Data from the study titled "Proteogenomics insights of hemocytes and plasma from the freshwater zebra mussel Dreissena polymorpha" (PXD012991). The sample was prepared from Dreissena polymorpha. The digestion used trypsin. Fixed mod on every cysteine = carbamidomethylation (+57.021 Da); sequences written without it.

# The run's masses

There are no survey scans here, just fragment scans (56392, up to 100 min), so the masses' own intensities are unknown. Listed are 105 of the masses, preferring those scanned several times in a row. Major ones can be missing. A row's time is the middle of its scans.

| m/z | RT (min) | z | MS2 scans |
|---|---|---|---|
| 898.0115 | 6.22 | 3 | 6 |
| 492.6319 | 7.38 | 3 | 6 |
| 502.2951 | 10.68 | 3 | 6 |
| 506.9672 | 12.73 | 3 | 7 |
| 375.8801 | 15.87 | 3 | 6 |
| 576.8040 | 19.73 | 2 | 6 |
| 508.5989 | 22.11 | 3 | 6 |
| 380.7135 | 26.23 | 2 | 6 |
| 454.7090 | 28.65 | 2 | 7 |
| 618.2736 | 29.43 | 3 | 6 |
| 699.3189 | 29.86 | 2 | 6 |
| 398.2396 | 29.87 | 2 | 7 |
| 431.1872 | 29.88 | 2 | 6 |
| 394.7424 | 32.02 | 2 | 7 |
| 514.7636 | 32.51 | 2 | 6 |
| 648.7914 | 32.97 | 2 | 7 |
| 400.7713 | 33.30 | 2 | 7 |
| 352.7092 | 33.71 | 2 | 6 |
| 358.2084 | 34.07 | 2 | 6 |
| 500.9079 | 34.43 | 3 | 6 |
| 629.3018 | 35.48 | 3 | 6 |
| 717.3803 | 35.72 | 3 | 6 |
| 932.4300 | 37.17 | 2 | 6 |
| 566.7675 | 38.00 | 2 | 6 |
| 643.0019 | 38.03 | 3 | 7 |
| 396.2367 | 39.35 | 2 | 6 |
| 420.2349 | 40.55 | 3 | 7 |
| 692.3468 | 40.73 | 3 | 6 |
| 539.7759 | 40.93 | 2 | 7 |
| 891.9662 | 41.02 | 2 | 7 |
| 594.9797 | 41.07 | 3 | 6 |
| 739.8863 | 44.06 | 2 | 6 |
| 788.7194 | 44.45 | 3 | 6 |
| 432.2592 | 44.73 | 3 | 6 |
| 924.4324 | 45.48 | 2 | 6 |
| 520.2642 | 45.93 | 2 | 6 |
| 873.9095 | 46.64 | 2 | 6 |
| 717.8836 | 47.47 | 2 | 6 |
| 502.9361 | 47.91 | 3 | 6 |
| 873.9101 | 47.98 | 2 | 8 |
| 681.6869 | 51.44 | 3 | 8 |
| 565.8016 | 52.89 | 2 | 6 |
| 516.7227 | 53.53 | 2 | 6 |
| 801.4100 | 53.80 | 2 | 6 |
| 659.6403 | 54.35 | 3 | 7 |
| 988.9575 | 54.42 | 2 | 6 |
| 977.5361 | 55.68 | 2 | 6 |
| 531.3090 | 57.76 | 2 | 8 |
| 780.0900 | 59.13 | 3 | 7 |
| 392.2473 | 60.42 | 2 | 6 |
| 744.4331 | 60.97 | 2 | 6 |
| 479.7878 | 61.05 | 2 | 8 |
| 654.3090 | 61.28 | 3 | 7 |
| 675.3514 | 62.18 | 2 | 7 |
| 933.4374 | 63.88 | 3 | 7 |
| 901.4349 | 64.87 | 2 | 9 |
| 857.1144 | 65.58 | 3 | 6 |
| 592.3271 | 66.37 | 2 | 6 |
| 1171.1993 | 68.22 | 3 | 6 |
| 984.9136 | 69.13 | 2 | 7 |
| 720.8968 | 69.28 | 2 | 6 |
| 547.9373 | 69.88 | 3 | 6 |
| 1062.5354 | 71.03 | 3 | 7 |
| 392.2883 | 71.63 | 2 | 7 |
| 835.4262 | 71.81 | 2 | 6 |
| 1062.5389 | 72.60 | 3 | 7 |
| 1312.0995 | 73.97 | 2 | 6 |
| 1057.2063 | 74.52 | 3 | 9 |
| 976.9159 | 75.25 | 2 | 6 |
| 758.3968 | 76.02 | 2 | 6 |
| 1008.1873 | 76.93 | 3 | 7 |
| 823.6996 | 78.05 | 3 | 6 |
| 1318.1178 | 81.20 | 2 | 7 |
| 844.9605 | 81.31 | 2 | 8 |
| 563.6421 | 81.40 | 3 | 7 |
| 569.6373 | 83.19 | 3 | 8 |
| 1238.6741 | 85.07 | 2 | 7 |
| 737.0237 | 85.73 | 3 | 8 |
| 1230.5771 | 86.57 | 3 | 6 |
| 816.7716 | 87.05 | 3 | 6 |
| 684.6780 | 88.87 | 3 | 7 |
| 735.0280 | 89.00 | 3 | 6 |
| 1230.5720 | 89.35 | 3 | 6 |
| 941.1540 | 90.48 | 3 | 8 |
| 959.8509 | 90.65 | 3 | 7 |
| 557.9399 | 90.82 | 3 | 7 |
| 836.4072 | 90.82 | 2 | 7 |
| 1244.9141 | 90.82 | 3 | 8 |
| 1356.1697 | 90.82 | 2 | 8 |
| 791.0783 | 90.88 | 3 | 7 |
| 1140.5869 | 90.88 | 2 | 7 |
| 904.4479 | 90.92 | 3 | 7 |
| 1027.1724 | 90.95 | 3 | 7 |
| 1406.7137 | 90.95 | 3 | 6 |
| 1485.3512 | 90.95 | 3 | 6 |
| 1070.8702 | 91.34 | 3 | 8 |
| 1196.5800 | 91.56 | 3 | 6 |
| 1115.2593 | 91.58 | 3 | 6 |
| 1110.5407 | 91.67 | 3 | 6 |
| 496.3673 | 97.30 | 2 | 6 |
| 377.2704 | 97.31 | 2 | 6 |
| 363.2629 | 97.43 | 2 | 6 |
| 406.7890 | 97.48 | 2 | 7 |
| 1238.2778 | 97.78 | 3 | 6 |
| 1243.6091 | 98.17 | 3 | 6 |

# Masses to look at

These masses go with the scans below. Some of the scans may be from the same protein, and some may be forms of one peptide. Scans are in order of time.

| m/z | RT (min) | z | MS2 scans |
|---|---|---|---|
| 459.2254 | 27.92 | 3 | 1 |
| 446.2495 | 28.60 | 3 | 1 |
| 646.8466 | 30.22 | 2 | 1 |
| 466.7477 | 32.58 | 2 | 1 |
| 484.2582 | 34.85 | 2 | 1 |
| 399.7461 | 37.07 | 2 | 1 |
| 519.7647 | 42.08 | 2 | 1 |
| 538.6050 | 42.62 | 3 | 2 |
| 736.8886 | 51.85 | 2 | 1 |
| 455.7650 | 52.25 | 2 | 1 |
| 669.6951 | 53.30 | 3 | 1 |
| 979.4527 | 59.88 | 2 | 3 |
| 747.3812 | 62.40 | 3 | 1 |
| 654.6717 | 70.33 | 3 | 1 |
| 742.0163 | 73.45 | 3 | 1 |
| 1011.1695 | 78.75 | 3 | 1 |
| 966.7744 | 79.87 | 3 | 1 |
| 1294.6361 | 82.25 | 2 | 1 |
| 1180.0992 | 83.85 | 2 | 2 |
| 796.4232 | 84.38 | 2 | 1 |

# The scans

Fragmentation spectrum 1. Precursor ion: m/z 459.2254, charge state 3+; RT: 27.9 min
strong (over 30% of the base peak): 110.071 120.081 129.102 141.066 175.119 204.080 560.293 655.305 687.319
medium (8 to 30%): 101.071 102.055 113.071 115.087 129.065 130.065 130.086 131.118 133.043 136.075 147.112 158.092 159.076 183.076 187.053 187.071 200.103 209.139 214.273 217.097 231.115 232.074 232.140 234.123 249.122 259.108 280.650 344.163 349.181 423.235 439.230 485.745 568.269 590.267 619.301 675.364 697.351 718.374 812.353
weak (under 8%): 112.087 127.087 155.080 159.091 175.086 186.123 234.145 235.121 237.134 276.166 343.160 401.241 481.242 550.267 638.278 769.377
Top candidate: EFGASSVHHFTR isolated at M+1
Certainty: near certain
Peak assignments: 175.119 is y1+, 276.166 is y2+, 423.235 is y3+, 560.293 is y4+, 280.650 is y4++, 697.351 is y5+, 349.181 is y5++, 485.745 is y8++, 158.092 is y1-NH3+, 259.108 is b2-H2O+, 102.055 is a1+, 249.122 is a2+, 110.071 is imm(H), 112.087 is imm(R-NH3), 120.081 is imm(F)

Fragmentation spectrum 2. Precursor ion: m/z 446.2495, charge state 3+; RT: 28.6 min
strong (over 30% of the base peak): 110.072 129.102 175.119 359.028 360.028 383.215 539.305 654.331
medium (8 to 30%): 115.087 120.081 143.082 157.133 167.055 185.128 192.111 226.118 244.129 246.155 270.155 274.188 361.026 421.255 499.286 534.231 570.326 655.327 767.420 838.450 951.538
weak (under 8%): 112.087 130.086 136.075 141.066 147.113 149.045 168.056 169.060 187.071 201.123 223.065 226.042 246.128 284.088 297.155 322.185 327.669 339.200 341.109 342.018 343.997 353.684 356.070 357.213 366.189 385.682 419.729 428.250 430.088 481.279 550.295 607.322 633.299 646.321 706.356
Top candidate: AADKLAIDGVHAR
Certainty: near certain
Peak assignments: 175.119 is y1+, 246.155 is y2+, 383.215 is y3+, 192.111 is y3++, 539.305 is y5+, 270.155 is y5++, 654.331 is y6+, 327.669 is y6++, 767.420 is y7+, 838.450 is y8+, 419.729 is y8++, 951.538 is y9+, 143.082 is b2+, 499.286 is b5+, 570.326 is b6+, 366.189 is y3-NH3+, 481.279 is b5-H2O+, 115.087 is a2+, 157.133 is int. LA-CO, 185.128 is int. LA, 187.071 is int. AD, 244.129 is int. DK, 357.213 is int. DKL, 428.250 is int. ADKL, 110.072 is imm(H), 112.087 is imm(R-NH3)

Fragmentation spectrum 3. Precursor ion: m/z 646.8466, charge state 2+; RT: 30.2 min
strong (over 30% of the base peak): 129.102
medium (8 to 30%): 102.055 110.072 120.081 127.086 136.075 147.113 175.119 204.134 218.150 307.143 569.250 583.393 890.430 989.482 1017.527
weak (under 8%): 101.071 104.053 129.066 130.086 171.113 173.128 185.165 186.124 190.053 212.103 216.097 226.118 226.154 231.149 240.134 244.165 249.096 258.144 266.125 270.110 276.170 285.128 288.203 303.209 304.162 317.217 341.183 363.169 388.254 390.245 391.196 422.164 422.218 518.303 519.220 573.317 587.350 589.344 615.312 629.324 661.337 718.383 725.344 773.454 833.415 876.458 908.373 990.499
Top candidate: FKDESVAQAVAK
Certainty: near certain
Peak assignments: 147.113 is y1+, 218.150 is y2+, 317.217 is y3+, 388.254 is y4+, 587.350 is y6+, 773.454 is y8+, 1017.527 is y10+, 573.317 is y11++, 276.170 is b2+, 391.196 is b3+, 129.102 is y1-H2O+, 130.086 is y1-NH3+, 101.071 is imm(Q), 102.055 is imm(E), 120.081 is imm(F)

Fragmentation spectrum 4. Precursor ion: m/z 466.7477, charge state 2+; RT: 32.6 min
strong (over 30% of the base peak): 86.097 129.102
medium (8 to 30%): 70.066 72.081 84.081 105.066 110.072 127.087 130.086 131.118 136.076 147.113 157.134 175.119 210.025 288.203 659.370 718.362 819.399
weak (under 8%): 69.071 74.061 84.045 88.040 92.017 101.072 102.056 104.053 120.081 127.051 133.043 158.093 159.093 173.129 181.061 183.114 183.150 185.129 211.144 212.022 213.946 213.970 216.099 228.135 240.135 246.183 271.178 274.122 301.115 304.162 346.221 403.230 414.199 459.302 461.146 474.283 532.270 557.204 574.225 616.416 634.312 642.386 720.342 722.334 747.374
Top candidate: ICGDQLVK
Certainty: likely
Peak assignments: 147.113 is y1+, 246.183 is y2+, 659.370 is y6+, 819.399 is y7+, 274.122 is b2+, 574.225 is b5+, 129.102 is y1-H2O+, 130.086 is y1-NH3+, 557.204 is b5-NH3+, 301.115 is int. GDQ, 414.199 is int. GDQL, 461.146 is int. CGDQ, 72.081 is imm(V), 84.045 is imm(Q-NH3), 84.081 is imm(K-NH3), 86.097 is imm(L/I), 88.040 is imm(D), 101.072 is imm(Q), 133.043 is imm(C(cam))

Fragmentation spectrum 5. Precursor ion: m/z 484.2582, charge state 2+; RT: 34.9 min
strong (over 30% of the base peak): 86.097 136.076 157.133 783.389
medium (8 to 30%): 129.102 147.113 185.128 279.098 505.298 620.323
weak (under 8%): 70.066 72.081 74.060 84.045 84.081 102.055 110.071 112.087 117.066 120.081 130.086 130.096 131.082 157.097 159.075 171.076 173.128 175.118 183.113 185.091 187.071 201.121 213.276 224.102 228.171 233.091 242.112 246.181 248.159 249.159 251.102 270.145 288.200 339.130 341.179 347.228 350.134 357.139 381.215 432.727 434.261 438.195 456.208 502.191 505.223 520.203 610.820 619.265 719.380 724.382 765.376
Top candidate: ALYDASTVK
Certainty: near certain
Peak assignments: 147.113 is y1+, 246.181 is y2+, 347.228 is y3+, 434.261 is y4+, 505.298 is y5+, 620.323 is y6+, 783.389 is y7+, 185.128 is b2+, 129.102 is y1-H2O+, 130.086 is y1-NH3+, 228.171 is y2-H2O+, 765.376 is y7-H2O+, 157.133 is a2+, 131.082 is int. AS-CO, 159.075 is int. AS, 173.128 is int. TV-CO, 183.113 is int. TV-H2O, 187.071 is int. DA, 201.121 is int. TV, 251.102 is int. YD-CO, 279.098 is int. YD, 350.134 is int. YDA, 72.081 is imm(V), 74.060 is imm(T), 84.081 is imm(K-NH3), 86.097 is imm(L/I), 136.076 is imm(Y)

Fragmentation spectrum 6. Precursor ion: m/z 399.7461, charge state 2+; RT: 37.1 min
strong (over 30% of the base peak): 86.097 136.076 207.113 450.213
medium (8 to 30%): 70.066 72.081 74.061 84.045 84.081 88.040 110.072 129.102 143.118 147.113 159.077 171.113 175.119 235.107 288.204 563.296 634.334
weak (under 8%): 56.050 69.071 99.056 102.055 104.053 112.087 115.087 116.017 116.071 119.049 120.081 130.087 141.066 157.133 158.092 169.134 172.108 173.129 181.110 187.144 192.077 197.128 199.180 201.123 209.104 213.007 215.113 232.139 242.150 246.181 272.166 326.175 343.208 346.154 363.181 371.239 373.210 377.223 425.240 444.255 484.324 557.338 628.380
Top candidate: GLALTPAR
Certainty: very likely
Peak assignments: 175.119 is y1+, 343.208 is y3+, 444.255 is y4+, 557.338 is y5+, 628.380 is y6+, 371.239 is y7++, 171.113 is b2+, 242.150 is b3+, 158.092 is y1-NH3+, 143.118 is a2+, 70.066 is imm(P), 74.061 is imm(T), 86.097 is imm(L/I), 112.087 is imm(R-NH3)
Likely also present: YAISMGR, 2+, precursor 399.20. Ions: 232.139 is y2+, 235.107 is b2+, 363.181 is y3+, 450.213 is y4+, 563.296 is y5+, 634.334 is y6+

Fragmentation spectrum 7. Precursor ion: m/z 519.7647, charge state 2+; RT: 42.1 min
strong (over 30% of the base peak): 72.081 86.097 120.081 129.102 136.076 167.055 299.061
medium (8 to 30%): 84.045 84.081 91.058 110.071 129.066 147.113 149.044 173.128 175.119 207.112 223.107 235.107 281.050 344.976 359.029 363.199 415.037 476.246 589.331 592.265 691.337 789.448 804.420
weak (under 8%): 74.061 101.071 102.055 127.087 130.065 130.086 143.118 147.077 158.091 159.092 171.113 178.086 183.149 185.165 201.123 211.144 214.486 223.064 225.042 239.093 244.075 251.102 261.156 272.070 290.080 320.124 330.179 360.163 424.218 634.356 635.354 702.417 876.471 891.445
Top candidate: FSIVNDTSR
Certainty: near certain
Peak assignments: 175.119 is y1+, 363.199 is y3+, 592.265 is y5+, 691.337 is y6+, 804.420 is y7+, 891.445 is y8+, 235.107 is b2+, 158.091 is y1-NH3+, 330.179 is b3-H2O+, 207.112 is a2+, 72.081 is imm(V), 74.061 is imm(T), 86.097 is imm(L/I), 120.081 is imm(F)

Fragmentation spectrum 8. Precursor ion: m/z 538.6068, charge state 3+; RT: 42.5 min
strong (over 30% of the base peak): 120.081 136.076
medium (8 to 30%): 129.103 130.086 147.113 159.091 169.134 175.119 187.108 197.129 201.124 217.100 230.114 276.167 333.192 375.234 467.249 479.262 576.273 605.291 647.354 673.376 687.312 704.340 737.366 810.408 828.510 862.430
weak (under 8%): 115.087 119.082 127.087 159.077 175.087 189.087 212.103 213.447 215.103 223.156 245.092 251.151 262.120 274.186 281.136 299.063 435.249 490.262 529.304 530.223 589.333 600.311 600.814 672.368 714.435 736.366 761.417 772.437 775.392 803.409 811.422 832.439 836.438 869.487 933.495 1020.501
Top candidate: HLLDPAYVQGQDTR isolated at M+1
Certainty: near certain
Peak assignments: 175.119 is y1+, 276.167 is y2+, 576.273 is y5+, 704.340 is y6+, 803.409 is y7+, 251.151 is b2+, 479.262 is b4+, 647.354 is b6+, 810.408 is b7+, 687.312 is y6-NH3+, 223.156 is a2+, 136.076 is imm(Y)

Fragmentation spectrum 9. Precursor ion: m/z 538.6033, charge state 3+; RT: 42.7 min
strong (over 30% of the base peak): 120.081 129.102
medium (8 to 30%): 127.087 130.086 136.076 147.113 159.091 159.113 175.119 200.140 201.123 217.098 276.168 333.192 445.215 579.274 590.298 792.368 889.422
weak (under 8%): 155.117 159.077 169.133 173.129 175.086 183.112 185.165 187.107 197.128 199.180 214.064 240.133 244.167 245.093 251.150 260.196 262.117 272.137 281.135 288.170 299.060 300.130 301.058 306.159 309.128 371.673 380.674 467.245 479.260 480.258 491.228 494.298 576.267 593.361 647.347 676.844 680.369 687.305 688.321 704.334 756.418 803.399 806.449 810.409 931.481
Top candidate: HLLDPAYVQGQDTR isolated at M+1
Certainty: very likely
Next best: FNGGGHINHSIFWK [long shot]
Different peptides fit this precursor.
Peak assignments (top candidate): 175.119 is y1+, 276.168 is y2+, 576.267 is y5+, 704.334 is y6+, 803.399 is y7+, 251.150 is b2+, 479.260 is b4+, 240.133 is b4++, 647.347 is b6+, 810.409 is b7+, 687.305 is y6-NH3+, 136.076 is imm(Y)

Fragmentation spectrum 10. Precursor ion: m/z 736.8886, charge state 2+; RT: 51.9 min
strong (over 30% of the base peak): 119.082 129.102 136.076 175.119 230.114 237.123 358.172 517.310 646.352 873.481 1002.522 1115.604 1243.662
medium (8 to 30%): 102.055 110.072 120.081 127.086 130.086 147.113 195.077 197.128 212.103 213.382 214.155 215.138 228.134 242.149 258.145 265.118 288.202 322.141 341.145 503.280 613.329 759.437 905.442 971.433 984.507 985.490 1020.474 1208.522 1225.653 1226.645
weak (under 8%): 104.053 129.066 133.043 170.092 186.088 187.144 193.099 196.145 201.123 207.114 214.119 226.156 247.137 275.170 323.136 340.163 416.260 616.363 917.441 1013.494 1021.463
Top candidate: TQQIENLETQLR
Certainty: near certain
Peak assignments: 175.119 is y1+, 288.202 is y2+, 416.260 is y3+, 517.310 is y4+, 646.352 is y5+, 759.437 is y6+, 873.481 is y7+, 1002.522 is y8+, 1115.604 is y9+, 1243.662 is y10+, 230.114 is b2+, 358.172 is b3+, 984.507 is y8-H2O+, 985.490 is y8-NH3+, 1225.653 is y10-H2O+, 1226.645 is y10-NH3+, 613.329 is y10-H2O++, 212.103 is b2-H2O+, 340.163 is b3-H2O+, 341.145 is b3-NH3+, 214.155 is int. QI-CO, 228.134 is int. NL, 242.149 is int. QI, 102.055 is imm(E)

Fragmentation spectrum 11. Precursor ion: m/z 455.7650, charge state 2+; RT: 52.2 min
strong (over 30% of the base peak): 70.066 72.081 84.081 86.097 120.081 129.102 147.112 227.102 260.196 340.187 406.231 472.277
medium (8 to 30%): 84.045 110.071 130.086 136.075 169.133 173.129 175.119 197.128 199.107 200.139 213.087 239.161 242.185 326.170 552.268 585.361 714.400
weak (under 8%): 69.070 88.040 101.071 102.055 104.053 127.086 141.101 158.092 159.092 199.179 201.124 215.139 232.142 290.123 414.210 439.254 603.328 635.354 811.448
Top candidate: VPEIPDIK
Certainty: near certain
Peak assignments: 147.112 is y1+, 260.196 is y2+, 472.277 is y4+, 585.361 is y5+, 714.400 is y6+, 811.448 is y7+, 406.231 is y7++, 197.128 is b2+, 326.170 is b3+, 439.254 is b4+, 129.102 is y1-H2O+, 130.086 is y1-NH3+, 242.185 is y2-H2O+, 169.133 is a2+, 199.107 is int. PE-CO, 213.087 is int. PD, 227.102 is int. PE, 340.187 is int. PEI, 552.268 is int. PEIPD, 70.066 is imm(P), 72.081 is imm(V), 84.045 is imm(E-H2O), 84.081 is imm(K-NH3), 86.097 is imm(L/I), 88.040 is imm(D), 102.055 is imm(E)

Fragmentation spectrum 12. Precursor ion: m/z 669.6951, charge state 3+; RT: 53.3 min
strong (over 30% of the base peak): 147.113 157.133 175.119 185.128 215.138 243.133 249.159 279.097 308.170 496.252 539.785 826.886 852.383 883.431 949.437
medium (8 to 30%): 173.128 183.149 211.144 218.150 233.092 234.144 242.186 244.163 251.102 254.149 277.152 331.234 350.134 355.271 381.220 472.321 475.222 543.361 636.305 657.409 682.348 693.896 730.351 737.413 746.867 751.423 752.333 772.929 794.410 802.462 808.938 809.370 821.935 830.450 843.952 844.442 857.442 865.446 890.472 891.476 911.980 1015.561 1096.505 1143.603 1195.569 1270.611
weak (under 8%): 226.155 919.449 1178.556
Top candidate: ALYDASTVK[Carbamyl]GRPTCILAK
Certainty: very likely
Peak assignments: 147.113 is y1+, 218.150 is y2+, 331.234 is y3+, 1015.561 is y9+, 693.896 is y12++, 737.413 is y13++, 772.929 is y14++, 830.450 is y15++, 911.980 is y16++, 185.128 is b2+, 821.935 is y15-NH3++, 157.133 is a2+, 350.134 is int. YDA

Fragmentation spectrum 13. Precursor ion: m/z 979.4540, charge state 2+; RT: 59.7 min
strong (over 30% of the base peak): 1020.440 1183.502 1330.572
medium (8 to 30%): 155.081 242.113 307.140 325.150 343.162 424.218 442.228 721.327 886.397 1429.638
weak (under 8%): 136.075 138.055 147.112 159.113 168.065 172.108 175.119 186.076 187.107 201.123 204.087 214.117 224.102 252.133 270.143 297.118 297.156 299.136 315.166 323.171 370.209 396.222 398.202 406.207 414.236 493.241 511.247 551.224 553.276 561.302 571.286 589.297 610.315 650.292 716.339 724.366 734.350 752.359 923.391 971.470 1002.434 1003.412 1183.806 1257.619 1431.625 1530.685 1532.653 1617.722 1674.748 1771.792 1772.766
Top candidate: SVPGSTVFYPSDAVSCER
Certainty: near certain
Peak assignments: 175.119 is y1+, 551.224 is y4+, 650.292 is y5+, 721.327 is y6+, 923.391 is y8+, 1020.440 is y9+, 1183.502 is y10+, 1330.572 is y11+, 1429.638 is y12+, 1530.685 is y13+, 1617.722 is y14+, 1674.748 is y15+, 1771.792 is y16+, 886.397 is y16++, 187.107 is b2+, 1002.434 is y9-H2O+, 1003.412 is y9-NH3+, 323.171 is b4-H2O+, 511.247 is b6-H2O+, 610.315 is b7-H2O+, 159.113 is a2+, 155.081 is int. PG, 201.123 is int. TV, 224.102 is int. PGS-H2O, 242.113 is int. PGS, 343.162 is int. PGST, 442.228 is int. PGSTV, 589.297 is int. PGSTVF, 136.075 is imm(Y)

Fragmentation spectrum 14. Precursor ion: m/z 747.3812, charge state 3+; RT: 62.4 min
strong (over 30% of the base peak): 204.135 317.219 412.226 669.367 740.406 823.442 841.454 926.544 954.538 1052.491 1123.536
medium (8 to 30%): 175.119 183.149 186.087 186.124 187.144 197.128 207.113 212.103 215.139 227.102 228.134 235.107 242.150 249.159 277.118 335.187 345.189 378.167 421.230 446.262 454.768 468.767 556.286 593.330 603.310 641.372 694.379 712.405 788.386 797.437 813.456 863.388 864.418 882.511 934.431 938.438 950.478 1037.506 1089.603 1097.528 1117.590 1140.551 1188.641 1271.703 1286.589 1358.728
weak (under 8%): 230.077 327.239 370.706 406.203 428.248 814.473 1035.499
Top candidate: TSRPNIATIYANDETFEIGK
Certainty: near certain
Peak assignments: 204.135 is y2+, 317.219 is y3+, 446.262 is y4+, 593.330 is y5+, 694.379 is y6+, 938.438 is y8+, 1052.491 is y9+, 1123.536 is y10+, 1286.589 is y11+, 345.189 is b3+, 556.286 is b5+, 669.367 is b6+, 335.187 is b6++, 740.406 is b7+, 370.706 is b7++, 841.454 is b8+, 421.230 is b8++, 954.538 is b9+, 1117.590 is b10+, 1188.641 is b11+, 186.124 is y2-H2O+, 428.248 is y4-H2O+, 823.442 is b8-H2O+, 412.226 is b8-H2O++, 468.767 is b9-H2O++, 641.372 is a6+, 813.456 is a8+, 926.544 is a9+, 1089.603 is a10+, 186.087 is int. AN, 187.144 is int. TI-CO, 197.128 is int. TI-H2O, 207.113 is int. YA-CO, 212.103 is int. PN, 215.139 is int. TI, 228.134 is int. NI, 230.077 is int. ND, 235.107 is int. YA, 277.118 is int. FE, 378.167 is int. ETF

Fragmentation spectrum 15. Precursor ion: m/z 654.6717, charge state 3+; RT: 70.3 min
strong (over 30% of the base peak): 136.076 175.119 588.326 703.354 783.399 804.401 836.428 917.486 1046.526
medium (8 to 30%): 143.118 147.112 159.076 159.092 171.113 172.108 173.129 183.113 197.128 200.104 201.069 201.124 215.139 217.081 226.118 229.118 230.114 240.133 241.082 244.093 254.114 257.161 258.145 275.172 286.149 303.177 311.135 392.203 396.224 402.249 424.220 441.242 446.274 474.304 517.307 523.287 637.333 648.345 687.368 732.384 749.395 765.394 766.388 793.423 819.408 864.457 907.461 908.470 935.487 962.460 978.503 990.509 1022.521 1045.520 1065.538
Top candidate: TDKISAATQEITDWVQR
Certainty: near certain
Peak assignments: 175.119 is y1+, 303.177 is y2+, 402.249 is y3+, 588.326 is y4+, 703.354 is y5+, 804.401 is y6+, 917.486 is y7+, 1046.526 is y8+, 217.081 is b2+, 687.368 is b7+, 1045.520 is b10+, 286.149 is y2-NH3+, 864.457 is y15-H2O++, 230.114 is int. SAA, 159.092 is imm(W)

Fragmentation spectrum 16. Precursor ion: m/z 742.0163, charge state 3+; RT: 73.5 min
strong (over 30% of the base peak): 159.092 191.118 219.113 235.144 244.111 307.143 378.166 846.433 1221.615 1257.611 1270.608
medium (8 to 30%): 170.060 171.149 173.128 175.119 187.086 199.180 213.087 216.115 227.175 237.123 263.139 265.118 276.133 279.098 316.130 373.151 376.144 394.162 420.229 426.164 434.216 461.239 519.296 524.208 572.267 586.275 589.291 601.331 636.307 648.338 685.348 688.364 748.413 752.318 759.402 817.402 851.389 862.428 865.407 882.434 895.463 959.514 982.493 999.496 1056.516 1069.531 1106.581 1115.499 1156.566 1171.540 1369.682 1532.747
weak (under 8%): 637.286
Top candidate: AFGWETYVVDGHDVEVLCK
Certainty: near certain
Peak assignments: 307.143 is y2+, 420.229 is y3+, 519.296 is y4+, 648.338 is y5+, 862.428 is y7+, 999.496 is y8+, 1056.516 is y9+, 1171.540 is y10+, 586.275 is y10++, 1270.608 is y11+, 1369.682 is y12+, 685.348 is y12++, 1532.747 is y13+, 817.402 is y14++, 219.113 is b2+, 276.133 is b3+, 191.118 is a2+, 373.151 is int. GWE, 394.162 is int. ETY, 159.092 is imm(W)

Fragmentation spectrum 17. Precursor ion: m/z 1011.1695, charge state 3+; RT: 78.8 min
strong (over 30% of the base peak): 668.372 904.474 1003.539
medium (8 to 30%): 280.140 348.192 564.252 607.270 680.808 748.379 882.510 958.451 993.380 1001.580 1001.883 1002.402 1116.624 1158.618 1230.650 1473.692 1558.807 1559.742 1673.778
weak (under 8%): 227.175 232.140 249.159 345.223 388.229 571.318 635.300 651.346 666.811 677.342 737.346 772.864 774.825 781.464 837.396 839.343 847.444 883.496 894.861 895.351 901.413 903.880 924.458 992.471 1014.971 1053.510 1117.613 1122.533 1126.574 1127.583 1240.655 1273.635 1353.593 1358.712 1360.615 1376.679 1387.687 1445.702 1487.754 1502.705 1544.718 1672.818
Top candidate: AAHPDRYIECFIAEQNLVGVAIGCATR
Certainty: near certain
Peak assignments: 564.252 is y5+, 677.342 is y6+, 748.379 is y7+, 847.444 is y8+, 904.474 is y9+, 1003.539 is y10+, 1116.624 is y11+, 1230.650 is y12+, 1358.712 is y13+, 1487.754 is y14+, 1558.807 is y15+, 1376.679 is y24++, 280.140 is b3+, 924.458 is b8+, 1053.510 is b9+, 607.270 is b10++, 1360.615 is b11+, 680.808 is b11++, 1473.692 is b12+, 737.346 is b12++, 1544.718 is b13+, 772.864 is b13++, 1673.778 is b14+, 837.396 is b14++, 901.413 is b15++, 958.451 is b16++, 1014.971 is b17++, 1445.702 is a12+
Likely also present: ALYLGDNDFETLPPEIGR, 2+, precursor 1010.51. Ions: 232.140 is y2+, 345.223 is y3+, 348.192 is b3+, 571.318 is y5+, 668.372 is y6+, 1158.618 is y10+, 1273.635 is y11+, 1387.687 is y12+, 1502.705 is y13+, 1672.818 is y15+

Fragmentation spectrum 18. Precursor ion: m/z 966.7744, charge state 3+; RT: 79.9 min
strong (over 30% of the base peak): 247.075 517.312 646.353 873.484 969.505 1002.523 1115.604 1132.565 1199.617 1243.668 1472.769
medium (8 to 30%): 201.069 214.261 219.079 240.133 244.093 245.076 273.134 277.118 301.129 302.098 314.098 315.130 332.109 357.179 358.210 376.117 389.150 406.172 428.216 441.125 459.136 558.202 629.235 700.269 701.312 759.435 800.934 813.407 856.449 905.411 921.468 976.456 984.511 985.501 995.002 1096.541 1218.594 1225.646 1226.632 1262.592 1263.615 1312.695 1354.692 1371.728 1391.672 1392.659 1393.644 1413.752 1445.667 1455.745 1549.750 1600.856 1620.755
Compared with scan 10, the neutral mass is about 1425.54 Da heavier. Shared peaks include scan 10's y4+, y5+, y6+, y7+, y8+, y9+ and y10+.
Top candidate: MDESDEWFEEKTQQIENLETQLR
Certainty: near certain
Peak assignments: 517.312 is y4+, 646.353 is y5+, 759.435 is y6+, 873.484 is y7+, 1002.523 is y8+, 1115.604 is y9+, 1243.668 is y10+, 1371.728 is y11+, 1472.769 is y12+, 1600.856 is y13+, 800.934 is y13++, 1096.541 is y17++, 1218.594 is y19++, 247.075 is b2+, 376.117 is b3+, 856.449 is y7-NH3+, 984.511 is y8-H2O+, 985.501 is y8-NH3+, 1225.646 is y10-H2O+, 1226.632 is y10-NH3+, 1354.692 is y11-NH3+, 1455.745 is y12-NH3+, 921.468 is y15-NH3++, 995.002 is y16-NH3++, 219.079 is a2+, 244.093 is int. EN, 245.076 is int. DE, 277.118 is int. FE, 314.098 is int. DES-H2O, 332.109 is int. DES, 357.179 is int. IEN, 358.210 is int. KTQ
Likely also present: IAQDLEMYGVNYFEIK, 2+, precursor 966.98. Ions: 428.216 is b4+, 969.505 is y8+, 1132.565 is y9+, 1263.615 is y10+, 1392.659 is y11+, 1620.755 is y13+

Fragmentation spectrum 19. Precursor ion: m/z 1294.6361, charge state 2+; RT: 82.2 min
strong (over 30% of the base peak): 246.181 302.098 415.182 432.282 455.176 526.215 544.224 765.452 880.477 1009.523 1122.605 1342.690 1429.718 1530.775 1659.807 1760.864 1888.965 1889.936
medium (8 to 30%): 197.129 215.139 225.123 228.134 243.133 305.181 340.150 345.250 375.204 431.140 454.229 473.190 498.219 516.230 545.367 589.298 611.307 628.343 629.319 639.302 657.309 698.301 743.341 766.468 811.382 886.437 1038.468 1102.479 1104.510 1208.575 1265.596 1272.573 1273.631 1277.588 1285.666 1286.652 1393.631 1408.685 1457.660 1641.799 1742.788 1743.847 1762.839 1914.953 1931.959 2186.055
Top candidate: LNFIDVATGSLGQGLGCAAGM[Oxidation]AYTGK
Certainty: very likely
Peak assignments: 305.181 is y3+, 743.341 is y7+, 1102.479 is y11+, 1272.573 is y13+, 1457.660 is y15+, 228.134 is b2+, 375.204 is b3+, 1038.468 is y11-CH4SO+, 1208.575 is y13-CH4SO+

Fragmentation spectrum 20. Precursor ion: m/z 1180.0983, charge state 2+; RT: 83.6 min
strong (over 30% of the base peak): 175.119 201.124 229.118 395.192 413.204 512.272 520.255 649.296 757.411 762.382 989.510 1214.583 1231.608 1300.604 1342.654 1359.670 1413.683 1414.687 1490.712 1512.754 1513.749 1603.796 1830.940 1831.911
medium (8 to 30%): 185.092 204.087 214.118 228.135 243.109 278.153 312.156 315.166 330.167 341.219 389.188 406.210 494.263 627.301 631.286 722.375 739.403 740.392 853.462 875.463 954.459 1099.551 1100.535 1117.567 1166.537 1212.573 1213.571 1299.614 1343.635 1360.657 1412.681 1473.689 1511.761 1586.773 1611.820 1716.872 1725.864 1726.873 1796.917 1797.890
Top candidate: no peptide assigned

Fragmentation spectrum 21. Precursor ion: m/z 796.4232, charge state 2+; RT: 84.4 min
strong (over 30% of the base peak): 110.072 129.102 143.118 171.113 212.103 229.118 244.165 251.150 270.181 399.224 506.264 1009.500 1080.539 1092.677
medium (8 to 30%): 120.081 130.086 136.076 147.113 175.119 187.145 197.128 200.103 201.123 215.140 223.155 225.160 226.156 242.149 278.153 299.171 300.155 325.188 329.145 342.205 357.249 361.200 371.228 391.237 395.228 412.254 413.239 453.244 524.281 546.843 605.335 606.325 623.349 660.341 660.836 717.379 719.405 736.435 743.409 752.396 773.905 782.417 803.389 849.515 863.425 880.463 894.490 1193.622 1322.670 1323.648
Top candidate: VAVEIAEQFVDLMK
Certainty: near certain
Peak assignments: 147.113 is y1+, 278.153 is y2+, 391.237 is y3+, 506.264 is y4+, 605.335 is y5+, 752.396 is y6+, 880.463 is y7+, 1009.500 is y8+, 1080.539 is y9+, 1193.622 is y10+, 1322.670 is y11+, 171.113 is b2+, 270.181 is b3+, 399.224 is b4+, 129.102 is y1-H2O+, 130.086 is y1-NH3+, 863.425 is y7-NH3+, 143.118 is a2+, 371.228 is a4+, 201.123 is int. VE-CO, 229.118 is int. VE, 300.155 is int. AVE, 329.145 is int. AEQ, 413.239 is int. AVEI, 120.081 is imm(F)

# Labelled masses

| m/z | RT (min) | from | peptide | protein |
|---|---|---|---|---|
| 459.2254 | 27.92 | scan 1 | EFGASSVHHFTR isolated at M+1 | Poly [ADP-ribose] polymerase (A0A9D4F637) |
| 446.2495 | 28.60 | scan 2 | AADKLAIDGVHAR | transketolase (A0A9D4JSG3) |
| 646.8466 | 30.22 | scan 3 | FKDESVAQAVAK | Poly [ADP-ribose] polymerase (A0A9D4F637) |
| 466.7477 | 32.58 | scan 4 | ICGDQLVK (uncertain) | Poly [ADP-ribose] polymerase (A0A9D4F637), if the peptide is right |
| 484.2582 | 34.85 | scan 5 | ALYDASTVK | transketolase (A0A9D4JSG3) |
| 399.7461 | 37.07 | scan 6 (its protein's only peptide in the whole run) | GLALTPAR | Serine palmitoyltransferase 1 (A0A9D4BL46) (rests on one peptide) |
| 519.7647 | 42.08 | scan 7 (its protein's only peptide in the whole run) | FSIVNDTSR | EF-hand domain-containing protein (A0A9D4E0H7) (rests on one peptide) |
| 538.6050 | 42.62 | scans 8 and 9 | HLLDPAYVQGQDTR isolated at M+1 | Isoleucine--tRNA ligase, cytoplasmic (A0A9D4MP44) |
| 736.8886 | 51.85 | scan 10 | TQQIENLETQLR | Sorting nexin-2 (A0A9D4LGF3) |
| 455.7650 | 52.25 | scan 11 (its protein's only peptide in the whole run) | VPEIPDIK | Uncharacterized protein (A0A9D4LMG7) (rests on one peptide) |
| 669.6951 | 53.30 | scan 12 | ALYDASTVK[Carbamyl]GRPTCILAK | transketolase (A0A9D4JSG3) |
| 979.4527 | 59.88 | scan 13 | SVPGSTVFYPSDAVSCER | transketolase (A0A9D4JSG3) |
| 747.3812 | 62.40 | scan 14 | TSRPNIATIYANDETFEIGK | transketolase (A0A9D4JSG3) |
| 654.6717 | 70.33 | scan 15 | TDKISAATQEITDWVQR | Sorting nexin-2 (A0A9D4LGF3) |
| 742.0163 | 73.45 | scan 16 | AFGWETYVVDGHDVEVLCK | transketolase (A0A9D4JSG3) |
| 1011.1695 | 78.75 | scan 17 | AAHPDRYIECFIAEQNLVGVAIGCATR | transketolase (A0A9D4JSG3) |
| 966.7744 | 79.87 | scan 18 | MDESDEWFEEKTQQIENLETQLR | Sorting nexin-2 (A0A9D4LGF3) |
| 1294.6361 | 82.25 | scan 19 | LNFIDVATGSLGQGLGCAAGM[Oxidation]AYTGK | transketolase (A0A9D4JSG3) |
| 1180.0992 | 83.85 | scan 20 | no label | - |
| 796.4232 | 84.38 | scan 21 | VAVEIAEQFVDLMK | phosphoglycerate dehydrogenase (A0A9D4C0G7) |

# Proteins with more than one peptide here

- Scans 1 and 3: 2 peptides of Poly [ADP-ribose] polymerase (DPMN_168262, A0A9D4F637). These scans cover residues 877-888 and 1754-1765 of its 2212 residues. Scan 4 may belong here too.
- Scans 2, 5, 12, 13, 14, 16, 17 and 19: 8 peptides of transketolase (DPMN_120763, A0A9D4JSG3). These scans cover residues 115-140, 208-244, 357-383, 443-460, 476-495 and 522-534 of its 625 residues.
- Scans 10, 15 and 18: 3 peptides of Sorting nexin-2 (DPMN_100729, A0A9D4LGF3). These scans cover residues 299-321 and 440-456 of its 519 residues.